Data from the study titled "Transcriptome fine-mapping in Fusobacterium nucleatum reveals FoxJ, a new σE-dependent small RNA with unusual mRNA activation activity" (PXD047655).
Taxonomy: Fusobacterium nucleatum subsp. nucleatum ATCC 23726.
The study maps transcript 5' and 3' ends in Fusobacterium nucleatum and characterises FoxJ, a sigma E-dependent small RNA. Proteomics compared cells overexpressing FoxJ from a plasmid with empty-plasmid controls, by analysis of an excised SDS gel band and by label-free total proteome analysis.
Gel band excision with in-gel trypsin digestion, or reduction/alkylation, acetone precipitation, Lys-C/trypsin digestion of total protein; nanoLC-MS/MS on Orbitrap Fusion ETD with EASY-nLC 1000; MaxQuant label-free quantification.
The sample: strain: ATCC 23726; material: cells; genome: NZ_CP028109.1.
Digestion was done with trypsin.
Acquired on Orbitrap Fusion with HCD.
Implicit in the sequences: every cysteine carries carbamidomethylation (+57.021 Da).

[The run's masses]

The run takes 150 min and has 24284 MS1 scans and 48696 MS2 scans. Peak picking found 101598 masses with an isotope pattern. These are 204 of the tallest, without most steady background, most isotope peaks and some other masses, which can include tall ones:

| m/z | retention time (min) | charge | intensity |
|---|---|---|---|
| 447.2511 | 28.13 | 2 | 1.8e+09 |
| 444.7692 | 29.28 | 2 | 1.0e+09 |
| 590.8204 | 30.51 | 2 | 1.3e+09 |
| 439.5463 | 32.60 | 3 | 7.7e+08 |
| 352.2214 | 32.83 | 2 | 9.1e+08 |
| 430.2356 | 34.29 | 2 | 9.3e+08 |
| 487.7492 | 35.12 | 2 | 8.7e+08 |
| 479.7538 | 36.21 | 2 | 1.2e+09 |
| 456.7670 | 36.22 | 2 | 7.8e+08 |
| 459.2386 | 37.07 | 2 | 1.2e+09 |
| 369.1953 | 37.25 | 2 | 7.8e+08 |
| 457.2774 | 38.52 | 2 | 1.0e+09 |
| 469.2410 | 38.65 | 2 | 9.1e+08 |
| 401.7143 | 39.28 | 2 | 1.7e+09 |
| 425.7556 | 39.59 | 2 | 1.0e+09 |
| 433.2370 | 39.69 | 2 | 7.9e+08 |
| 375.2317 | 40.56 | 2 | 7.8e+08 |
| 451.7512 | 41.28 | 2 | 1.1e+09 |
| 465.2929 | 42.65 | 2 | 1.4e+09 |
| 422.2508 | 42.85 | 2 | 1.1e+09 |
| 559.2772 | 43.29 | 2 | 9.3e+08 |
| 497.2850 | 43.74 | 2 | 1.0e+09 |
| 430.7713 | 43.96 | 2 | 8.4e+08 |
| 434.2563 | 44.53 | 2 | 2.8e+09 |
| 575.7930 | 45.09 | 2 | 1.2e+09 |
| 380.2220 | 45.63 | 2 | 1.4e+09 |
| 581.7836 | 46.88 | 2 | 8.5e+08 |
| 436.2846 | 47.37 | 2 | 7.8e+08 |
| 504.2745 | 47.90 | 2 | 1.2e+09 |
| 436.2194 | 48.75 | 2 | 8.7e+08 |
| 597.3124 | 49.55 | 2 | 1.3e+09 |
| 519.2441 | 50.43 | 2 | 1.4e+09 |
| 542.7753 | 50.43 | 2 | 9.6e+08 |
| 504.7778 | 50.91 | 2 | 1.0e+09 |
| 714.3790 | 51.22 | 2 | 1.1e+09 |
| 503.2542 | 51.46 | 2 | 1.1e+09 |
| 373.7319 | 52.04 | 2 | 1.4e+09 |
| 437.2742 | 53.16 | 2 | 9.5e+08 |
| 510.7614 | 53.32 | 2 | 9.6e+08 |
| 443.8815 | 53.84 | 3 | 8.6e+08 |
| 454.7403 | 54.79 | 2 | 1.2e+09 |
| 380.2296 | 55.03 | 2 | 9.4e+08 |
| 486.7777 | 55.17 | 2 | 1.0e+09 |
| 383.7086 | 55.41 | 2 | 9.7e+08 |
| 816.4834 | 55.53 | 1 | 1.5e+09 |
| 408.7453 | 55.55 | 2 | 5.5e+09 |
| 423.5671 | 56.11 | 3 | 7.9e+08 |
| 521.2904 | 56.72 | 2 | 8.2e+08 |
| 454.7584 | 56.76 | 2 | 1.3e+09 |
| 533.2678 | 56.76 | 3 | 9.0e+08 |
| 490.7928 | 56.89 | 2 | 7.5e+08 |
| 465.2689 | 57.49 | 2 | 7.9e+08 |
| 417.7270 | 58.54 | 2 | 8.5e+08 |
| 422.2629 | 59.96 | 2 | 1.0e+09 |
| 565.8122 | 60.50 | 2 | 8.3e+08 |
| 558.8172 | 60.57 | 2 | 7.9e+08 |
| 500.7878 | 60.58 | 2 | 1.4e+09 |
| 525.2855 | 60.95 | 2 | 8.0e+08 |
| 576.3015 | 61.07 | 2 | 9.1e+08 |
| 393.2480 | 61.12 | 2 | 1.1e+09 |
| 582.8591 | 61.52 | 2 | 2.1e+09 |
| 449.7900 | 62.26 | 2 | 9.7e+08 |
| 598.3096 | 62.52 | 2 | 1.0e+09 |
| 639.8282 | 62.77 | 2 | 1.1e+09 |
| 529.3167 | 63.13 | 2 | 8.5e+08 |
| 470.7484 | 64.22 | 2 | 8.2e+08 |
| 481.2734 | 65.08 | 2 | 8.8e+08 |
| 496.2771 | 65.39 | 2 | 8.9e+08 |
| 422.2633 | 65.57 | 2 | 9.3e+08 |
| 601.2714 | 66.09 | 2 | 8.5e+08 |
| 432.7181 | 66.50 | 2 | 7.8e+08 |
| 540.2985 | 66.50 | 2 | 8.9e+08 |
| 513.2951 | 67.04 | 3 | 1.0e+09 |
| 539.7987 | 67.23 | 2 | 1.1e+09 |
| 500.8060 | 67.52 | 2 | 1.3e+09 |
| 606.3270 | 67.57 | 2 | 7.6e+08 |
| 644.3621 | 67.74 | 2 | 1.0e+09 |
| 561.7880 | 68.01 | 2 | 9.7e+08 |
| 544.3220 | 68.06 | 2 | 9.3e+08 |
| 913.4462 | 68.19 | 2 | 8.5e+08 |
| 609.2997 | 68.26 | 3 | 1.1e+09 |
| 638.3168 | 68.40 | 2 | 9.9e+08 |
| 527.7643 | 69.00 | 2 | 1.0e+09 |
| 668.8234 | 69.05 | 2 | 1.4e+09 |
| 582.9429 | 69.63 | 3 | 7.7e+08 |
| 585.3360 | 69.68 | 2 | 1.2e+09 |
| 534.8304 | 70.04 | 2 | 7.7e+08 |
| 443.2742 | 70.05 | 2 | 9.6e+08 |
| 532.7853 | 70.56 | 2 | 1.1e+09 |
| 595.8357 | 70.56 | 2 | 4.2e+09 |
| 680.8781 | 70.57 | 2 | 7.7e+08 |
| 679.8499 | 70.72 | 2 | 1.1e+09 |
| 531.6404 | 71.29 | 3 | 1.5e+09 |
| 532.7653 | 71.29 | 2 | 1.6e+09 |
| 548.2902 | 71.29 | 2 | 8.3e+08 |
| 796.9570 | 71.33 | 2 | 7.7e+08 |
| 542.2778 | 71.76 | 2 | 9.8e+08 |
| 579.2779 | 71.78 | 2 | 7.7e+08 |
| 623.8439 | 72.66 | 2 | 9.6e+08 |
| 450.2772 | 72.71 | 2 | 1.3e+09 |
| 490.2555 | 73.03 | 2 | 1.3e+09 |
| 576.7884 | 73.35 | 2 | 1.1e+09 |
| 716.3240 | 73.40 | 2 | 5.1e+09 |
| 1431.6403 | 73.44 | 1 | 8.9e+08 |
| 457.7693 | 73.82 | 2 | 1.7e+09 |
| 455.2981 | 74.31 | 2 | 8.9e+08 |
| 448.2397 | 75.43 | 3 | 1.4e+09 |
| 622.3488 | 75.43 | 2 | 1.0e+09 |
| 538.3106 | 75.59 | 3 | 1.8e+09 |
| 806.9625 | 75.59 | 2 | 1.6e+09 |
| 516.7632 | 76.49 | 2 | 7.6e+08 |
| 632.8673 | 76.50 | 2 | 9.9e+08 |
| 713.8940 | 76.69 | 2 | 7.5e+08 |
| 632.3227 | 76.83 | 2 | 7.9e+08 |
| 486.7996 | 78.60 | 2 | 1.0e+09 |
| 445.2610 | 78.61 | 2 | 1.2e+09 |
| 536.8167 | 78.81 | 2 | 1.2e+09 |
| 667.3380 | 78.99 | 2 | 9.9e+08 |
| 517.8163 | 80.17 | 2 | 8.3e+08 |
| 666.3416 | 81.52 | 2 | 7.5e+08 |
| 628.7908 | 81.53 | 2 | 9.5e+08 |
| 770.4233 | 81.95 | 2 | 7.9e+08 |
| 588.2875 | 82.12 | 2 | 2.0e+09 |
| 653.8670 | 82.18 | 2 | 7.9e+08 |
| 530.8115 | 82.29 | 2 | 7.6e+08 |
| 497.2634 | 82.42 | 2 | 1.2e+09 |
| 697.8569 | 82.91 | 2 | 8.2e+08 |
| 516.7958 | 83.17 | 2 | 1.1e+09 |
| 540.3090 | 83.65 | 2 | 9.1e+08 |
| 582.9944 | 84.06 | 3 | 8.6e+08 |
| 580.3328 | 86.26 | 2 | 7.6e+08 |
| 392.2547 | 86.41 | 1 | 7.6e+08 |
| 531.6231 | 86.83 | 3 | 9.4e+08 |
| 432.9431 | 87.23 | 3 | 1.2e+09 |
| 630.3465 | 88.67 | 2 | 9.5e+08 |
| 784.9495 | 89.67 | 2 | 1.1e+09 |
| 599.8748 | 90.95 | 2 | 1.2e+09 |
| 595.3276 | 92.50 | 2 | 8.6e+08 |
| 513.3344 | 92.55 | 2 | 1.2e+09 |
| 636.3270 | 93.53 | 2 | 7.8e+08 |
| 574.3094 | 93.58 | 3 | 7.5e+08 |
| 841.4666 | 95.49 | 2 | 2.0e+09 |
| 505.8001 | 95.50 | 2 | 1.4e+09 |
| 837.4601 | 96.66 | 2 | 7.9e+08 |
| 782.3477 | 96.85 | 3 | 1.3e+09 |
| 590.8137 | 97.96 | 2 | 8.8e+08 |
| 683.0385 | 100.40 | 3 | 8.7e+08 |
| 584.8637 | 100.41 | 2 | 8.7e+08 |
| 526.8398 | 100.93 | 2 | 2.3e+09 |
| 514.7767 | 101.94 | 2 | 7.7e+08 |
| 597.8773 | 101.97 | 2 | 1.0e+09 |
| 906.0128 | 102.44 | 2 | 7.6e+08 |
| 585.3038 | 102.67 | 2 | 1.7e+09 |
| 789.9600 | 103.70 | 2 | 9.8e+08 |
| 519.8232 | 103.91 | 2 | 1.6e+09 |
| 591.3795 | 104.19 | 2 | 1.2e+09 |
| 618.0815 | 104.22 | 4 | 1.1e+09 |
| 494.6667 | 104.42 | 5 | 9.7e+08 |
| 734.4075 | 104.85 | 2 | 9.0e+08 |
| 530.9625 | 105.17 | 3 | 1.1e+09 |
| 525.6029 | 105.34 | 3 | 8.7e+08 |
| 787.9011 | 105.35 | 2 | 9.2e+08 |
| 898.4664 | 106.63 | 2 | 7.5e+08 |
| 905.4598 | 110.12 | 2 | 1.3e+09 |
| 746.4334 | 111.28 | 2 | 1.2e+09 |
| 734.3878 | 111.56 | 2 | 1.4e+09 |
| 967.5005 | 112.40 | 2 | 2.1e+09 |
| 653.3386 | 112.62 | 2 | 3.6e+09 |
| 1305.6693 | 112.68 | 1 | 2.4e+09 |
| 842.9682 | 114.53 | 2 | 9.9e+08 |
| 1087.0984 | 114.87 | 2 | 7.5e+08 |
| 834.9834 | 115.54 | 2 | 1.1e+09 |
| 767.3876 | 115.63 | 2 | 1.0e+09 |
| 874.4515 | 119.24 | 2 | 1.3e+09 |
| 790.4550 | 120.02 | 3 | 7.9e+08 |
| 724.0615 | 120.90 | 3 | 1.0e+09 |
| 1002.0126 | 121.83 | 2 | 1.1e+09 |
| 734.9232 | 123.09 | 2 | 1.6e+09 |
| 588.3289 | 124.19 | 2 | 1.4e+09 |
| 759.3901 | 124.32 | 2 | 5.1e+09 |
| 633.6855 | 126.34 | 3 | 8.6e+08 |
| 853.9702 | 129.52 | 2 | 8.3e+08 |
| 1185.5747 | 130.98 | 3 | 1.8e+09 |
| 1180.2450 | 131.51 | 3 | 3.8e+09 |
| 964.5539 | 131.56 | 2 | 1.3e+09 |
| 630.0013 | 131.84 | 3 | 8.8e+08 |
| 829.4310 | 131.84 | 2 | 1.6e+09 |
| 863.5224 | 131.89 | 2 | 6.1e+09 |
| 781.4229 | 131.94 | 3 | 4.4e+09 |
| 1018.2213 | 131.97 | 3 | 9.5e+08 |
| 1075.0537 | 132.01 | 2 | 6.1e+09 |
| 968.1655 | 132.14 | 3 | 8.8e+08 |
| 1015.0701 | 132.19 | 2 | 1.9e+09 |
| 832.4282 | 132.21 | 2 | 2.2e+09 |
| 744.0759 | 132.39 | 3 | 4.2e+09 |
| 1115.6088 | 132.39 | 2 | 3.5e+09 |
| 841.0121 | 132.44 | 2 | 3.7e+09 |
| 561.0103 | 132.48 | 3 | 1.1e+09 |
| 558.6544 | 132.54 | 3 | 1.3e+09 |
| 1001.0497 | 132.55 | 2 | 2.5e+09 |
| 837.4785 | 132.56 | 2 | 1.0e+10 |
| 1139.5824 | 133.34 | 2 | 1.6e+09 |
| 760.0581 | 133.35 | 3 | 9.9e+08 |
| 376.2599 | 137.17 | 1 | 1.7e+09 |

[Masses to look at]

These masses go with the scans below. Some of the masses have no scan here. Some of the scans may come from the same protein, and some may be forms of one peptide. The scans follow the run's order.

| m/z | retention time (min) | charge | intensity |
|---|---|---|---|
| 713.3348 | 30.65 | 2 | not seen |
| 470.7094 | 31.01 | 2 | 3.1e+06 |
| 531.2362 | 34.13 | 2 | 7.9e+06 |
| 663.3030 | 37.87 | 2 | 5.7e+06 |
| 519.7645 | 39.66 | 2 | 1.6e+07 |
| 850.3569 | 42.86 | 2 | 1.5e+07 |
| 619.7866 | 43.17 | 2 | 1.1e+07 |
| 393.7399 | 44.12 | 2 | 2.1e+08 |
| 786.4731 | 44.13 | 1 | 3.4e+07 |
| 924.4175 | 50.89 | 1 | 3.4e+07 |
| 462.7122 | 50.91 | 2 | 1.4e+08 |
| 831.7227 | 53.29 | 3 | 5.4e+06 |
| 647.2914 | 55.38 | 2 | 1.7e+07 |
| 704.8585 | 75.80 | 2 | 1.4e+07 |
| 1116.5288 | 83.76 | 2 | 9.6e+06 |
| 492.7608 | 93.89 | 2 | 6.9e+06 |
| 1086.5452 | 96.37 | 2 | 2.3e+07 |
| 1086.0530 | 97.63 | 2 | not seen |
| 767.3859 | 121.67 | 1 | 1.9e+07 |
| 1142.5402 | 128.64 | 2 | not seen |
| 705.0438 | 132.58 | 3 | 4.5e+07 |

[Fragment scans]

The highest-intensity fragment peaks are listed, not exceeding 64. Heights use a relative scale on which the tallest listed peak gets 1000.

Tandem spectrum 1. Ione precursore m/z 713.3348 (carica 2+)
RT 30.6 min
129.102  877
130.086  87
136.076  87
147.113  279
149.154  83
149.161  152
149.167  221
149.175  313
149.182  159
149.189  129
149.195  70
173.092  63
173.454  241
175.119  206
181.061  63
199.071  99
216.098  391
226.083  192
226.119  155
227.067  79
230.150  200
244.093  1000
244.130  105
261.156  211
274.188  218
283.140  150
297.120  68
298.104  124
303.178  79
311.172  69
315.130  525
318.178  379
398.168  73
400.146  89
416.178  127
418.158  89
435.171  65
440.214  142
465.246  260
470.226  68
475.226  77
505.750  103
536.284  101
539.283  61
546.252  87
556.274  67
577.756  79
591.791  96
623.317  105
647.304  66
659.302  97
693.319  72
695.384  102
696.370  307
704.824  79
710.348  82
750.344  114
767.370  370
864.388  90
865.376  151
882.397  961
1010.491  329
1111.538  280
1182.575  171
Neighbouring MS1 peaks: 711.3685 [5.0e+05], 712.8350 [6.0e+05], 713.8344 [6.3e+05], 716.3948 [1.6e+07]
Annotation: 147.113 -> y1, 261.156 -> y2, 318.178 -> y3, 465.246 -> y4, 536.284 -> y5, 623.317 -> y6, 710.348 -> y7, 767.370 -> y8, 882.397 -> y9, 1010.491 -> y10, 505.750 -> y10^2, 1111.538 -> y11, 556.274 -> y11^2, 1182.575 -> y12, 591.791 -> y12^2, 244.093 -> b2, 315.130 -> b3, 416.178 -> b4, 659.302 -> b6, 129.102 -> y1-18, 130.086 -> y1-17, 244.130 -> y2-17, 693.319 -> y7-17, 750.344 -> y8-17, 864.388 -> y9-18, 865.376 -> y9-17, 647.304 -> y13-18^2, 226.083 -> b2-18, 227.067 -> b2-17, 297.120 -> b3-18, 298.104 -> b3-17, 398.168 -> b4-18, 216.098 -> a2, 704.824 -> p-17^2, 173.092 -> AT internal, 230.150 -> TK internal
Potential peptides: {"NEATKN[Deamidated]GSSAFGNK": "99%"}
Source protein: Hep/Hag repeat protein (HMPREF0397_2100, D5RFW5)

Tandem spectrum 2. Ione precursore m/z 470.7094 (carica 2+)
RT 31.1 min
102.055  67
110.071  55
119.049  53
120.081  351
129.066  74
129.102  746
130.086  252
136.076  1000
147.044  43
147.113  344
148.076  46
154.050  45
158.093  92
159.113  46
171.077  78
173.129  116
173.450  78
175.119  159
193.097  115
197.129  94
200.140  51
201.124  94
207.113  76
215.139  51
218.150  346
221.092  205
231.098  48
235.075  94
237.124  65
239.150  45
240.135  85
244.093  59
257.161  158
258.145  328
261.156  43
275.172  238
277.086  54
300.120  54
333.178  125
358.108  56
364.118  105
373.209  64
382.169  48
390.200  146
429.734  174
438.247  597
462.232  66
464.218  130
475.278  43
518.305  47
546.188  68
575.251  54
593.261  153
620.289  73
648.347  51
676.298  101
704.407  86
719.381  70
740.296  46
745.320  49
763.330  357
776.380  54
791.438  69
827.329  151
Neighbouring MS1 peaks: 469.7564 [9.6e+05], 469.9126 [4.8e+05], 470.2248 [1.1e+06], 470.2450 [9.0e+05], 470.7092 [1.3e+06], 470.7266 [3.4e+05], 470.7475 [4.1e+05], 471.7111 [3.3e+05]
Annotation: 147.113 -> y1, 218.150 -> y2, 333.178 -> y3, 464.218 -> y4, 593.261 -> y5, 740.296 -> y6, 827.329 -> y7, 201.124 -> b2, 129.102 -> y1-18, 130.086 -> y1-17, 200.140 -> y2-18, 575.251 -> y5-18, 676.298 -> y6-64, 763.330 -> y7-64, 173.129 -> a2, 364.118 -> SM[Oxidation]E internal, 102.055 -> E immonium
Potential peptides: {"ISM[Oxidation]EMDAK": "99%"}
Source protein: Lipoprotein (HMPREF0397_0888, D5RCF3)

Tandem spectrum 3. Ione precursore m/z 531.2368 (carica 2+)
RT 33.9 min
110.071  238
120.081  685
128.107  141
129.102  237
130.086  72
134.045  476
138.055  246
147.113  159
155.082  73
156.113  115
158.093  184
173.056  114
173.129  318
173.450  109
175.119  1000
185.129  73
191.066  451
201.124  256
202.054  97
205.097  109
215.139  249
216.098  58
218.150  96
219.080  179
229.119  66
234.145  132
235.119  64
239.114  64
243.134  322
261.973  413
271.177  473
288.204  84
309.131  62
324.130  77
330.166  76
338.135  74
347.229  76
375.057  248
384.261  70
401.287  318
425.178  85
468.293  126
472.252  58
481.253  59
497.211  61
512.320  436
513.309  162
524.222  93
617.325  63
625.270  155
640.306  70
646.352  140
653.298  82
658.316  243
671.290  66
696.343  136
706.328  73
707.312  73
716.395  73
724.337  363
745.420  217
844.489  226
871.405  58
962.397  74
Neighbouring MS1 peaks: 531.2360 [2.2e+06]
Annotation: 134.045 -> y1, 191.066 -> y2, 338.135 -> y3, 962.397 -> y10, 201.124 -> b2, 653.298 -> b7, 724.337 -> b8, 871.405 -> b9, 173.056 -> y2-18, 706.328 -> b8-18, 707.312 -> b8-17, 173.129 -> a2, 696.343 -> a8, 216.098 -> SGA internal, 309.131 -> GNH internal, 110.071 -> H immonium, 120.081 -> F immonium
Potential peptides: {"VTGNHSGAFGD": "99%"}
Source protein: Hep/Hag repeat protein (HMPREF0397_2100, D5RFW5)

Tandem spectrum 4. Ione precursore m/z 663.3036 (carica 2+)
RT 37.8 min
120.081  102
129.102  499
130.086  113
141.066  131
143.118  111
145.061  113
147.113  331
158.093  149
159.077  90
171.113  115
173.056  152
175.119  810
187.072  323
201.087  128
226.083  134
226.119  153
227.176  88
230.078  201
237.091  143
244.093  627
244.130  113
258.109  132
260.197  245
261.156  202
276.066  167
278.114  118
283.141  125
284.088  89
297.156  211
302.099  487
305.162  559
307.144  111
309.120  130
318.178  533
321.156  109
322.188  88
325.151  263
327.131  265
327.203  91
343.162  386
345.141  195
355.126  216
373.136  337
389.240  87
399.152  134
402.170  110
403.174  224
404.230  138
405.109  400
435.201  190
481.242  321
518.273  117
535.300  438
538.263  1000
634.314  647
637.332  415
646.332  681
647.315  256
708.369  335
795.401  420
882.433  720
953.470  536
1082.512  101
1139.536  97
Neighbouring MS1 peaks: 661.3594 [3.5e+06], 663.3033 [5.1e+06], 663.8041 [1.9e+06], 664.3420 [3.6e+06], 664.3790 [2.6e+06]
Annotation: 147.113 -> y1, 261.156 -> y2, 318.178 -> y3, 481.242 -> y4, 538.263 -> y5, 637.332 -> y6, 708.369 -> y7, 795.401 -> y8, 882.433 -> y9, 953.470 -> y10, 1082.512 -> y11, 1139.536 -> y12, 187.072 -> b2, 244.093 -> b3, 373.136 -> b4, 129.102 -> y1-18, 130.086 -> y1-17, 244.130 -> y2-17, 226.083 -> b3-18, 355.126 -> b4-18, 159.077 -> a2, 345.141 -> a4, 143.118 -> AV-28 internal, 145.061 -> N[Deamidated]G-28 internal, 171.113 -> AV internal, 173.056 -> N[Deamidated]G internal, 201.087 -> EA internal, 258.109 -> GEA internal, 278.114 -> GYG internal, 284.088 -> N[Deamidated]GE-18 internal, 302.099 -> N[Deamidated]GE internal
Potential peptides: {"AN[Deamidated]GEASSAVGYGNK": "98%"}
Source protein: Hep/Hag repeat protein (HMPREF0397_2100, D5RFW5)

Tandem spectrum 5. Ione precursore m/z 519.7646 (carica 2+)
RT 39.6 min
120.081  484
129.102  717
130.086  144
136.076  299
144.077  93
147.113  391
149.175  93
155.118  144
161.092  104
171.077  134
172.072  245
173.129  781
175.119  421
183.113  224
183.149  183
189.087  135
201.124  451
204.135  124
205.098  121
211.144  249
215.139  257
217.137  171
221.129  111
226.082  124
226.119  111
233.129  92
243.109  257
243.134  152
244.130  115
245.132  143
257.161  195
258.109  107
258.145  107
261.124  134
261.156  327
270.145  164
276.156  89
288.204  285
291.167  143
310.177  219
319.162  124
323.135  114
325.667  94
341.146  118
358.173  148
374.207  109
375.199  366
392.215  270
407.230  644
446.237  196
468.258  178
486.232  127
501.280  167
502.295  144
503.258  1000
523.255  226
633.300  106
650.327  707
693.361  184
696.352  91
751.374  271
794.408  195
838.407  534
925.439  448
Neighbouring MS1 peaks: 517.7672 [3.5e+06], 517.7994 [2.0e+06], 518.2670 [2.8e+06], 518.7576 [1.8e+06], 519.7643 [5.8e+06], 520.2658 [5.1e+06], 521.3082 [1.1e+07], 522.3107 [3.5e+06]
Annotation: 147.113 -> y1, 261.156 -> y2, 375.199 -> y3, 446.237 -> y4, 503.258 -> y5, 650.327 -> y6, 325.667 -> y6^2, 751.374 -> y7, 838.407 -> y8, 925.439 -> y9, 201.124 -> b2, 129.102 -> y1-18, 130.086 -> y1-17, 244.130 -> y2-17, 358.173 -> y3-17, 486.232 -> y5-17, 633.300 -> y6-17, 183.113 -> b2-18, 270.145 -> b3-18, 173.129 -> a2, 161.092 -> ST-28 internal, 171.077 -> ST-18 internal, 189.087 -> ST internal, 205.098 -> FG internal, 243.109 -> GAN internal, 120.081 -> F immonium
Potential peptides: {"LSSTFGANNK": "99%"}
Source protein: Hep/Hag repeat protein (HMPREF0397_2100, D5RFW5)

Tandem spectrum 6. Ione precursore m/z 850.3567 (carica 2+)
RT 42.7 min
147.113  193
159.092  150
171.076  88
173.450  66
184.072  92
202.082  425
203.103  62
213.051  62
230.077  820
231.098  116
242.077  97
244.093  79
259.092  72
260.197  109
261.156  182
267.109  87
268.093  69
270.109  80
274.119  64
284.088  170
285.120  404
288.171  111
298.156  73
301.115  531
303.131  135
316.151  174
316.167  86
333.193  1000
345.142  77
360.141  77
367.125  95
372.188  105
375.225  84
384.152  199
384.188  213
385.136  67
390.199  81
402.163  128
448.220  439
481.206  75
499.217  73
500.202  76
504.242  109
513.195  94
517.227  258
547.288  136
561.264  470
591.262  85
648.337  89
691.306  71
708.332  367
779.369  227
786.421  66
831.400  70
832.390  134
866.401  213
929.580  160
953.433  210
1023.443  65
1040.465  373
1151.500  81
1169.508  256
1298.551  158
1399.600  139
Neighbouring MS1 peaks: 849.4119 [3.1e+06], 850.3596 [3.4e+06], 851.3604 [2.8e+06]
Annotation: 147.113 -> y1, 261.156 -> y2, 390.199 -> y3, 504.242 -> y4, 561.264 -> y5, 708.332 -> y6, 779.369 -> y7, 866.401 -> y8, 953.433 -> y9, 1040.465 -> y10, 1169.508 -> y11, 1298.551 -> y12, 1399.600 -> y13, 230.077 -> b2, 301.115 -> b3, 402.163 -> b4, 372.188 -> y3-18, 691.306 -> y6-17, 1023.443 -> y10-17, 1151.500 -> y11-18, 213.051 -> b2-17, 284.088 -> b3-17, 384.152 -> b4-18, 385.136 -> b4-17, 513.195 -> b5-18, 202.082 -> a2, 203.103 -> TE-28 internal, 231.098 -> TE internal, 244.093 -> NE internal, 259.092 -> EE internal, 360.141 -> TEE internal
Potential peptides: {"NDATEESSSAFGNENK": "99%"}
Source protein: Hep/Hag repeat protein (HMPREF0397_2100, D5RFW5)

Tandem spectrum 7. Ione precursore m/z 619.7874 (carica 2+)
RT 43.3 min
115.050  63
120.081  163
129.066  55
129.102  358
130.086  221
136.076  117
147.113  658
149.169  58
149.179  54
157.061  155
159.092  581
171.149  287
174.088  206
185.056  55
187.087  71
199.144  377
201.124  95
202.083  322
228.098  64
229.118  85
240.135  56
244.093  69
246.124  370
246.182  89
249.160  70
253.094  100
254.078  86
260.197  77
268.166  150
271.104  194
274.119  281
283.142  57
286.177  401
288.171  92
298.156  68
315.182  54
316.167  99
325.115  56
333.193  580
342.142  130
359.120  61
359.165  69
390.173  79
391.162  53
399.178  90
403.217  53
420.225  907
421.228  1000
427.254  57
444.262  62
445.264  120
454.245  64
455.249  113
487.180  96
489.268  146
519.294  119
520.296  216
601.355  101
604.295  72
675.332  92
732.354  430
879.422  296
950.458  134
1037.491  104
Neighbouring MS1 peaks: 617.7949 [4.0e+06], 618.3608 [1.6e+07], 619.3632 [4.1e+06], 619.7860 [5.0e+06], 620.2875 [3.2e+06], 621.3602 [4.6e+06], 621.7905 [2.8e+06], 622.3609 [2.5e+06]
Annotation: 147.113 -> y1, 246.182 -> y2, 489.268 -> y4, 604.295 -> y5, 675.332 -> y6, 732.354 -> y7, 879.422 -> y8, 950.458 -> y9, 1037.491 -> y10, 202.083 -> b2, 129.102 -> y1-18, 130.086 -> y1-17, 185.056 -> b2-17, 271.104 -> b3-18, 342.142 -> b4-18, 174.088 -> a2, 244.093 -> GAD internal, 359.120 -> DNE internal, 391.162 -> FGAD internal, 120.081 -> F immonium
Potential peptides: {"NSSAFGADNEVK": "99%"}
Source protein: Hep/Hag repeat protein (HMPREF0397_2100, D5RFW5)

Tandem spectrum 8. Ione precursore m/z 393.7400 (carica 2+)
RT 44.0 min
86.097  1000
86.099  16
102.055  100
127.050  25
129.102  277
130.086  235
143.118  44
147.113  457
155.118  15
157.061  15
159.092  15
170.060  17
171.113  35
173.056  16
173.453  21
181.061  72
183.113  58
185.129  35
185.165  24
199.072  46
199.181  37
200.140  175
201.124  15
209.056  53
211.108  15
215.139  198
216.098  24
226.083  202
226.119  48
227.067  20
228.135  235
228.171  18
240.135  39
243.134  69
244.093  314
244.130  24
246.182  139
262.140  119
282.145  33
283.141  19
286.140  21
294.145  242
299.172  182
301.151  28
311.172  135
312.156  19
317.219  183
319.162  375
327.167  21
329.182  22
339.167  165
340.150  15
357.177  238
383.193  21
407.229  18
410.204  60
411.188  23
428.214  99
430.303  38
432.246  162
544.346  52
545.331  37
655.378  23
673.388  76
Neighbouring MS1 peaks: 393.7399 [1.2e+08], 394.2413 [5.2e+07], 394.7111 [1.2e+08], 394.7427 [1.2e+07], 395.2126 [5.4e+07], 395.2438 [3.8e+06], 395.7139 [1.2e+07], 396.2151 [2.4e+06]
Annotation: 147.113 -> y1, 246.182 -> y2, 317.219 -> y3, 430.303 -> y4, 544.346 -> y5, 673.388 -> y6, 243.134 -> b2, 357.177 -> b3, 129.102 -> y1-18, 130.086 -> y1-17, 228.171 -> y2-18, 655.378 -> y6-18, 339.167 -> b3-18, 340.150 -> b3-17, 215.139 -> a2, 329.182 -> a3, 143.118 -> AV-28 internal, 171.113 -> AV internal, 185.129 -> IA internal, 200.140 -> NI-28 internal, 216.098 -> EN-28 internal, 226.083 -> EN-18 internal, 228.135 -> NI internal, 244.093 -> EN internal, 299.172 -> NIA internal, 428.214 -> ENIA internal, 86.097 -> L/I immonium, 102.055 -> E immonium
Potential peptides: {"IENIAVK": "95%"}
Source protein: Lipoprotein (HMPREF0397_0888, D5RCF3)

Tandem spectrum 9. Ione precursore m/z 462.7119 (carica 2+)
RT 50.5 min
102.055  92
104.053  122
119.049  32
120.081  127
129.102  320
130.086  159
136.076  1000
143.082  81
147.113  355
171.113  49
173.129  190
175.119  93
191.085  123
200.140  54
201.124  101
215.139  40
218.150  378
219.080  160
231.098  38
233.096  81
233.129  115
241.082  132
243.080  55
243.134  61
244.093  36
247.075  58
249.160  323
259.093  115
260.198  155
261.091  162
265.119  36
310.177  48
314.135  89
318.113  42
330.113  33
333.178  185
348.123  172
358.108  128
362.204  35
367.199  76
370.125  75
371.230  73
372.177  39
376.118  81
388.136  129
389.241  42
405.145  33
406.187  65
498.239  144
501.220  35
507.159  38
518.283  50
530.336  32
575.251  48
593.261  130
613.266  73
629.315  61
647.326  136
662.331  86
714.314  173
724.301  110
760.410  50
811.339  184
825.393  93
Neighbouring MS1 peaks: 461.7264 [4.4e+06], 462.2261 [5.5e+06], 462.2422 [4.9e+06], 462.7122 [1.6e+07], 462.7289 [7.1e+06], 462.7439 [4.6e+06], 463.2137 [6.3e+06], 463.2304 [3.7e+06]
Against scan 2, the neutral mass is about 16.00 Da lighter. Shared peaks include that scan's b2, y1, y2, y3 and y5. Shifted by that mass: scan 2's y6 to 724.301, y7 to 811.339.
Annotation: 147.113 -> y1, 218.150 -> y2, 333.178 -> y3, 593.261 -> y5, 724.301 -> y6, 811.339 -> y7, 201.124 -> b2, 129.102 -> y1-18, 130.086 -> y1-17, 200.140 -> y2-18, 575.251 -> y5-18, 173.129 -> a2, 318.113 -> MDA internal, 330.113 -> SME-18 internal, 348.123 -> SME internal, 358.108 -> EMD-18 internal, 376.118 -> EMD internal, 507.159 -> MEMD internal, 102.055 -> E immonium, 104.053 -> M immonium
Potential peptides: {"ISMEMDAK": "99%"}
Source protein: Lipoprotein (HMPREF0397_0888, D5RCF3)

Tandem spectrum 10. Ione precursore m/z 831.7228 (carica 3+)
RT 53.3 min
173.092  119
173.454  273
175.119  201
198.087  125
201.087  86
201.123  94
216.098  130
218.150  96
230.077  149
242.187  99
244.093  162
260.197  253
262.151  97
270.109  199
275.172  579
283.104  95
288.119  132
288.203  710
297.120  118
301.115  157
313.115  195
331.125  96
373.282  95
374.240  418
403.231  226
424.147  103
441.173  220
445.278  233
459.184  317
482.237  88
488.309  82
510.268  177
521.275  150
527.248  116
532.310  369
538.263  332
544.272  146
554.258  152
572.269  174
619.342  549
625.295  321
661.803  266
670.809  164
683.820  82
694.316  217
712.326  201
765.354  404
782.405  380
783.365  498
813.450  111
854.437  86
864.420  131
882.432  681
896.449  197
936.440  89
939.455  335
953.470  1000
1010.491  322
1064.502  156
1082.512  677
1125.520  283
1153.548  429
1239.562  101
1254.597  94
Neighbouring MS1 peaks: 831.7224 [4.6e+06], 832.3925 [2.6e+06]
Annotation: 218.150 -> y2, 275.172 -> y3, 374.240 -> y4, 445.278 -> y5, 532.310 -> y6, 619.342 -> y7, 782.405 -> y8, 896.449 -> y9, 953.470 -> y10, 1082.512 -> y11, 1153.548 -> y12, 1254.597 -> y13, 288.119 -> b3, 538.263 -> b5, 625.295 -> b6, 712.326 -> b7, 783.365 -> b8, 882.432 -> b9, 939.455 -> b10, 1010.491 -> b11, 1125.520 -> b12, 1239.562 -> b13, 670.809 -> b14^2, 201.123 -> y2-17, 936.440 -> y10-17, 1064.502 -> y11-18, 270.109 -> b3-18, 694.316 -> b7-18, 765.354 -> b8-18, 864.420 -> b9-18, 554.258 -> b12-18^2, 661.803 -> b14-18^2, 510.268 -> a5, 854.437 -> a9, 173.092 -> TA internal, 198.087 -> NT-18 internal, 201.087 -> AE internal, 216.098 -> NT internal, 230.077 -> DN internal, 244.093 -> GAD internal, 301.115 -> ADN internal, 313.115 -> DNT-18 internal, 331.125 -> DNT internal
Potential peptides: {"ASELHSSAVGADNTAEGNYSSAVGAK": "99%"}
Source protein: Hep/Hag repeat protein (HMPREF0397_2100, D5RFW5)

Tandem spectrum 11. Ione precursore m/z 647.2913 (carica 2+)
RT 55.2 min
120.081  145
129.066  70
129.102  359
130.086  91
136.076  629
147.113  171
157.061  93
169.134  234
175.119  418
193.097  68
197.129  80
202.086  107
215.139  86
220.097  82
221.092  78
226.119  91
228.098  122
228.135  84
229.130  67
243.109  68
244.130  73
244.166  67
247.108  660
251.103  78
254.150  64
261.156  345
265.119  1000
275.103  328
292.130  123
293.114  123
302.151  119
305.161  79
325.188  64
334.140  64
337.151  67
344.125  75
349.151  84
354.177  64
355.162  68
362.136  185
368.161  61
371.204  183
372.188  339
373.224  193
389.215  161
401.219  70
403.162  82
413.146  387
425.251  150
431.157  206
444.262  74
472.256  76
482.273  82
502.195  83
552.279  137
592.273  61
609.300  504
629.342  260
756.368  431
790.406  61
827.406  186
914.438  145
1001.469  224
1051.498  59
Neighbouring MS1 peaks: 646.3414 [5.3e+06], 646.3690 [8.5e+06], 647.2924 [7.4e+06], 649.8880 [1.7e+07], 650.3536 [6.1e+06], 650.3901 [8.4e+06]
Annotation: 147.113 -> y1, 261.156 -> y2, 389.215 -> y3, 552.279 -> y4, 609.300 -> y5, 756.368 -> y6, 827.406 -> y7, 914.438 -> y8, 1001.469 -> y9, 293.114 -> b2, 129.102 -> y1-18, 130.086 -> y1-17, 244.130 -> y2-17, 371.204 -> y3-18, 372.188 -> y3-17, 592.273 -> y5-17, 275.103 -> b2-18, 362.136 -> b3-18, 265.119 -> a2, 193.097 -> GY-28 internal, 221.092 -> GY internal, 243.109 -> QN internal, 251.103 -> YS internal, 292.130 -> YQ internal, 349.151 -> GYQ internal, 368.161 -> FGY internal, 120.081 -> F immonium, 136.076 -> Y immonium
Potential peptides: {"EYSSAFGYQNK": "99%"}
Source protein: Hep/Hag repeat protein (HMPREF0397_2100, D5RFW5)

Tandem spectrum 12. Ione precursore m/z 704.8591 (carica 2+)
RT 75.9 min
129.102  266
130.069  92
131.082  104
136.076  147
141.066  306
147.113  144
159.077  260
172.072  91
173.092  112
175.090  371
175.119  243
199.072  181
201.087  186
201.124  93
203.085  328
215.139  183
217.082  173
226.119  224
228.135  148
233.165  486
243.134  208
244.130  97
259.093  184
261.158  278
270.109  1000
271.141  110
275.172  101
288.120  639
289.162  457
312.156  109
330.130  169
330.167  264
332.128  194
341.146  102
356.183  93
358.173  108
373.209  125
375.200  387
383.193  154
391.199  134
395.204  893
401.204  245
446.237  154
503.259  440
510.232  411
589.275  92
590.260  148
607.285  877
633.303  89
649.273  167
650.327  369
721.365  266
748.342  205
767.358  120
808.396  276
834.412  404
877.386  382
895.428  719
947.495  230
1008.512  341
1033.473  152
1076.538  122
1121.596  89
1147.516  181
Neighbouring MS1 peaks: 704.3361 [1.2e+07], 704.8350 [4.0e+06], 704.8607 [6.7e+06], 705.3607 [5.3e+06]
Annotation: 147.113 -> y1, 261.158 -> y2, 375.200 -> y3, 446.237 -> y4, 503.259 -> y5, 650.327 -> y6, 721.365 -> y7, 808.396 -> y8, 895.428 -> y9, 1008.512 -> y10, 1121.596 -> y11, 159.077 -> b2, 288.120 -> b3, 401.204 -> b4, 129.102 -> y1-18, 244.130 -> y2-17, 358.173 -> y3-17, 633.303 -> y6-17, 141.066 -> b2-18, 270.109 -> b3-18, 383.193 -> b4-18, 131.082 -> a2, 373.209 -> a4, 312.156 -> SEL-18 internal, 330.167 -> SEL internal
Potential peptides: {"ASELLSSAFGANNK": "99%"}
Source protein: Hep/Hag repeat protein (HMPREF0397_2100, D5RFW5)
Likely co-fragmented peptide: FLNGVEVNMDNR, 2+, precursor 704.34. Ions: 175.119 -> y1, 289.162 -> y2, 649.273 -> y5, 748.342 -> y6, 877.386 -> y7, 1033.473 -> y9, 1147.516 -> y10

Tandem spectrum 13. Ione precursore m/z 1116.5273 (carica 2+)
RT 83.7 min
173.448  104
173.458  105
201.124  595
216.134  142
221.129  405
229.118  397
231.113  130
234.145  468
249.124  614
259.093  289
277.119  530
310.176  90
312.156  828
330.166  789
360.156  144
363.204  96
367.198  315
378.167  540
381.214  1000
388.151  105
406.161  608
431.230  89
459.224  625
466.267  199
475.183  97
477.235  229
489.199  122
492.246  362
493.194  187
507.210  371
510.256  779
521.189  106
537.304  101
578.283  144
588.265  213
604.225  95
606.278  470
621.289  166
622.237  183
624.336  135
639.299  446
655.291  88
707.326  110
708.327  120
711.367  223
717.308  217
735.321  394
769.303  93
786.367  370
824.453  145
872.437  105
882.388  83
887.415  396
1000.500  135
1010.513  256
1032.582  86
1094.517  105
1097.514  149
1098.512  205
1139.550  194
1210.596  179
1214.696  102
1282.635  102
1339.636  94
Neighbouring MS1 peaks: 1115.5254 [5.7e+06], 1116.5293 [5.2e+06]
Annotation: 310.176 -> y2, 367.198 -> y3, 466.267 -> y4, 537.304 -> y5, 624.336 -> y6, 711.367 -> y7, 824.453 -> y8, 1010.513 -> y10, 1139.550 -> y11, 1210.596 -> y12, 1339.636 -> y13, 201.124 -> b2
Potential peptides: {"LSSTFGANNEAEGELSSAVGYK isolated at M+1": "80%"}
Source protein: Hep/Hag repeat protein (HMPREF0397_2100, D5RFW5), if the peptide is right

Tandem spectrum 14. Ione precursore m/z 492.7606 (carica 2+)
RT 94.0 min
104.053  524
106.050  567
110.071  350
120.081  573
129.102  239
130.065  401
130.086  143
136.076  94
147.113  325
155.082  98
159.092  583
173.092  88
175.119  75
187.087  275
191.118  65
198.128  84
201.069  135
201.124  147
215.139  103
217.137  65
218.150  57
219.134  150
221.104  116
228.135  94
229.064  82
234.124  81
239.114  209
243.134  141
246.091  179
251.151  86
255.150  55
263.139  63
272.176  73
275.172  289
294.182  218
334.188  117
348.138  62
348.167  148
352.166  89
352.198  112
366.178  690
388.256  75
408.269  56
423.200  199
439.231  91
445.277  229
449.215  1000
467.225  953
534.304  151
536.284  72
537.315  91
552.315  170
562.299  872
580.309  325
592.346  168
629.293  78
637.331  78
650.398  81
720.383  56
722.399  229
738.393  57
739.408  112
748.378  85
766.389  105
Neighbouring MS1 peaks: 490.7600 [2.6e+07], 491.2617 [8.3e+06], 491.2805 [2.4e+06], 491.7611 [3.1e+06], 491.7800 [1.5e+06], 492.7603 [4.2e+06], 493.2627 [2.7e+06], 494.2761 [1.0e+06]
Annotation: 106.050 -> y1, 219.134 -> y2, 366.178 -> b3, 467.225 -> b4, 580.309 -> b5, 766.389 -> b6, 738.393 -> y6-18, 348.167 -> b3-18, 449.215 -> b4-18, 562.299 -> b5-18, 748.378 -> b6-18, 201.124 -> a2, 439.231 -> a4, 552.315 -> a5, 215.139 -> TI internal, 221.104 -> HT-18 internal, 239.114 -> HT internal, 251.151 -> LH internal, 334.188 -> LHT-18 internal, 352.198 -> LHT internal, 110.071 -> H immonium, 159.092 -> W immonium
Potential peptides: {"DLHTIWIS": "98%"}
Source protein: Sodium/glutamate symporter (gltS, D5RC22)

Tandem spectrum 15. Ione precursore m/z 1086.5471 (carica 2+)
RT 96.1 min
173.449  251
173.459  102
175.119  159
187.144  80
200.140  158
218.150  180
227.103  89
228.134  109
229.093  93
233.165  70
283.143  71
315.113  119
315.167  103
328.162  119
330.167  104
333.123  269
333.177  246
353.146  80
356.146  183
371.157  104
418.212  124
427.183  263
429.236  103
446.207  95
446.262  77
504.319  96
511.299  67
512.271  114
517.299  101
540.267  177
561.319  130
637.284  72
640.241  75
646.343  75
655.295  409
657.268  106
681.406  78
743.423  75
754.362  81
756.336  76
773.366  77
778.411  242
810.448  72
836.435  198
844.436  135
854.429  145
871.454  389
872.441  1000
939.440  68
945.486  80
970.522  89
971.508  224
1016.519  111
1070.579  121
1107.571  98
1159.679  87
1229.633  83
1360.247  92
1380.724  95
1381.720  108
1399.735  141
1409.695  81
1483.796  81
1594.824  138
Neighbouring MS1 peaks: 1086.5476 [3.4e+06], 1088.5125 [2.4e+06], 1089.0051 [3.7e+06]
Annotation: 218.150 -> y2, 333.177 -> y3, 446.262 -> y4, 517.299 -> y5, 646.343 -> y6, 872.441 -> y8, 971.508 -> y9, 1070.579 -> y10, 1399.735 -> y13, 333.123 -> b3, 446.207 -> b4, 773.366 -> b7, 200.140 -> y2-18, 315.167 -> y3-18, 429.236 -> y4-17, 854.429 -> y8-18, 1381.720 -> y13-18, 1594.824 -> y15-18, 315.113 -> b3-18, 657.268 -> b6-17, 756.336 -> b7-17, 418.212 -> a4, 328.162 -> NNV internal, 330.167 -> TDI internal, 356.146 -> PEE internal, 427.183 -> PEEA internal, 540.267 -> PEEAL internal, 655.295 -> PEEALN[Deamidated] internal
Potential peptides: {"MSNINNVTDIVVPEEALN[Deamidated]AK": "99%"}
Source protein: Lipoprotein (HMPREF0397_0888, D5RCF3)

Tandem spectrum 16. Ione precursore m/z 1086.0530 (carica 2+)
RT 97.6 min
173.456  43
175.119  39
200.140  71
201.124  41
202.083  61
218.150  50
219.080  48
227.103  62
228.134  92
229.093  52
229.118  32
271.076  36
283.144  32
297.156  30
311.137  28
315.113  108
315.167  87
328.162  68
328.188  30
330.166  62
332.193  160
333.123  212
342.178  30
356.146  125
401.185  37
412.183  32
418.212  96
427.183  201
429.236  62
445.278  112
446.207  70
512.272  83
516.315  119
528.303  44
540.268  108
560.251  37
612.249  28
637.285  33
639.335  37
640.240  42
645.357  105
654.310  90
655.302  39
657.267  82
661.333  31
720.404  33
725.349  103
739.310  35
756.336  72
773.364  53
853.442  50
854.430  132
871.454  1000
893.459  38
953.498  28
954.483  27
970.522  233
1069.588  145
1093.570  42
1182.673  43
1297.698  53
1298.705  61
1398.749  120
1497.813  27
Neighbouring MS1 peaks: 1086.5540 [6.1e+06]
Relative to scan 15, the neutral mass is about 0.99 Da lighter. Recurring here: that scan's b3, b4, b7 and y2. Moved by the same mass: that scan's y3 to 332.193, y4 to 445.278, y5 to 516.315, y6 to 645.357, y8 to 871.454.
Annotation: 218.150 -> y2, 332.193 -> y3, 445.278 -> y4, 516.315 -> y5, 645.357 -> y6, 871.454 -> y8, 970.522 -> y9, 1069.588 -> y10, 1182.673 -> y11, 1297.698 -> y12, 1398.749 -> y13, 1497.813 -> y14, 219.080 -> b2, 333.123 -> b3, 446.207 -> b4, 560.251 -> b5, 773.364 -> b7, 200.140 -> y2-18, 201.124 -> y2-17, 315.167 -> y3-17, 853.442 -> y8-18, 854.430 -> y8-17, 953.498 -> y9-17, 315.113 -> b3-18, 657.267 -> b6-17, 756.336 -> b7-17, 418.212 -> a4, 202.083 -> SN internal, 227.103 -> PE internal, 228.134 -> NI internal, 229.093 -> NN internal, 229.118 -> DI internal, 328.162 -> NNV internal, 328.188 -> DIV internal, 330.166 -> TDI internal, 342.178 -> NIN internal, 356.146 -> PEE internal, 427.183 -> PEEA internal, 429.236 -> VTDI internal, 540.268 -> PEEAL internal, 654.310 -> PEEALN internal, 1298.705 -> y12 13C
Potential peptides: {"MSNINNVTDIVVPEEALNAK": "99%"}
Source protein: Lipoprotein (HMPREF0397_0888, D5RCF3)

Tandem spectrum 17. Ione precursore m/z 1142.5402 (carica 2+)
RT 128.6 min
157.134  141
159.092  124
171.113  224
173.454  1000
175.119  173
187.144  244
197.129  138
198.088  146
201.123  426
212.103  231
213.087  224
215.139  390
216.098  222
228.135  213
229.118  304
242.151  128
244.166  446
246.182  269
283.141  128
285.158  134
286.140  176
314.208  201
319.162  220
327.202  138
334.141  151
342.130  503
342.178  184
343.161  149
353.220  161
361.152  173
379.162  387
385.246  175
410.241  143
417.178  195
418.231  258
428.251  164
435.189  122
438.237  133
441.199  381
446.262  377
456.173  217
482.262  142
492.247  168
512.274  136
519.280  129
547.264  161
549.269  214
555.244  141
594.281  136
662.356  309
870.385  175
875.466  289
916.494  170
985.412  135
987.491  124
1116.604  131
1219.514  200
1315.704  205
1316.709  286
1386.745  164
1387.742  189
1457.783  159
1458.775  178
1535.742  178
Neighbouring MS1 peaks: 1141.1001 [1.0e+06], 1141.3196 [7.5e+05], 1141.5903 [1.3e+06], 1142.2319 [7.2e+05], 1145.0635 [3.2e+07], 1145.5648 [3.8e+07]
Annotation: 594.281 -> y5, 870.385 -> y7, 985.412 -> y8, 1219.514 -> y10, 216.098 -> b2, 379.162 -> b3, 492.247 -> b4, 198.088 -> b2-18, 361.152 -> b3-18
Potential peptides: {"NTYLLSSSVVSFDFEMQGMK isolated at M+1": "90%"}
Source protein: Lipoprotein (HMPREF0397_0888, D5RCF3)

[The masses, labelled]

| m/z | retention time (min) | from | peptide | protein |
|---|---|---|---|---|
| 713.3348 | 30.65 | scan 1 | NEATKN[Deamidated]GSSAFGNK | Hep/Hag repeat protein (D5RFW5) |
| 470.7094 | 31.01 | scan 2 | ISM[Oxidation]EMDAK | Lipoprotein (D5RCF3) |
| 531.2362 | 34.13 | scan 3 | VTGNHSGAFGD | Hep/Hag repeat protein (D5RFW5) |
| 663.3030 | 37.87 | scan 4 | AN[Deamidated]GEASSAVGYGNK | Hep/Hag repeat protein (D5RFW5) |
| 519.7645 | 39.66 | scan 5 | LSSTFGANNK | Hep/Hag repeat protein (D5RFW5) |
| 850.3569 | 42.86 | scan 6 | NDATEESSSAFGNENK | Hep/Hag repeat protein (D5RFW5) |
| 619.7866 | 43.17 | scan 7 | NSSAFGADNEVK | Hep/Hag repeat protein (D5RFW5) |
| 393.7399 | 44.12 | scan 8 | IENIAVK | Lipoprotein (D5RCF3) |
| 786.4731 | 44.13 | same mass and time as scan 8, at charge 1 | IENIAVK | Lipoprotein (D5RCF3) |
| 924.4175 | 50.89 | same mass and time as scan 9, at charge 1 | ISMEMDAK | Lipoprotein (D5RCF3) |
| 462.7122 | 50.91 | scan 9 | ISMEMDAK | Lipoprotein (D5RCF3) |
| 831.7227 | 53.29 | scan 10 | ASELHSSAVGADNTAEGNYSSAVGAK | Hep/Hag repeat protein (D5RFW5) |
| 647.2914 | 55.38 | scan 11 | EYSSAFGYQNK | Hep/Hag repeat protein (D5RFW5) |
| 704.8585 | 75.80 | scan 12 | ASELLSSAFGANNK | Hep/Hag repeat protein (D5RFW5) |
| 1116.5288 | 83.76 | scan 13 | LSSTFGANNEAEGELSSAVGYK isolated at M+1 (uncertain) | Hep/Hag repeat protein (D5RFW5), if the peptide is right |
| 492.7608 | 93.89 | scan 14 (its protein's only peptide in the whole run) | DLHTIWIS | gltS (rests on one peptide) |
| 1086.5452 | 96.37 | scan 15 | MSNINNVTDIVVPEEALN[Deamidated]AK | Lipoprotein (D5RCF3) |
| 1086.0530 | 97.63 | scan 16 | MSNINNVTDIVVPEEALNAK | Lipoprotein (D5RCF3) |
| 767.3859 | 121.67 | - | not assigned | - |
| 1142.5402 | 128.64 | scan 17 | NTYLLSSSVVSFDFEMQGMK isolated at M+1 | Lipoprotein (D5RCF3) |
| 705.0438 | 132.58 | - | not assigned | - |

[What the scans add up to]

- Scans 1, 3, 4, 5, 6, 7, 10, 11 and 12: 9 peptides of Hep/Hag repeat protein (HMPREF0397_2100, D5RFW5). These scans cover residues 88-127, 130-157, 162-171, 245-255, 324-339, 470-481 and 494-504 of its 610 residues. Scan 13 may belong here too.
- Scans 2, 8, 9, 15, 16 and 17: 4 peptides of Lipoprotein (HMPREF0397_0888, D5RCF3). These scans cover residues 192-198 and 204-251 of its 256 residues.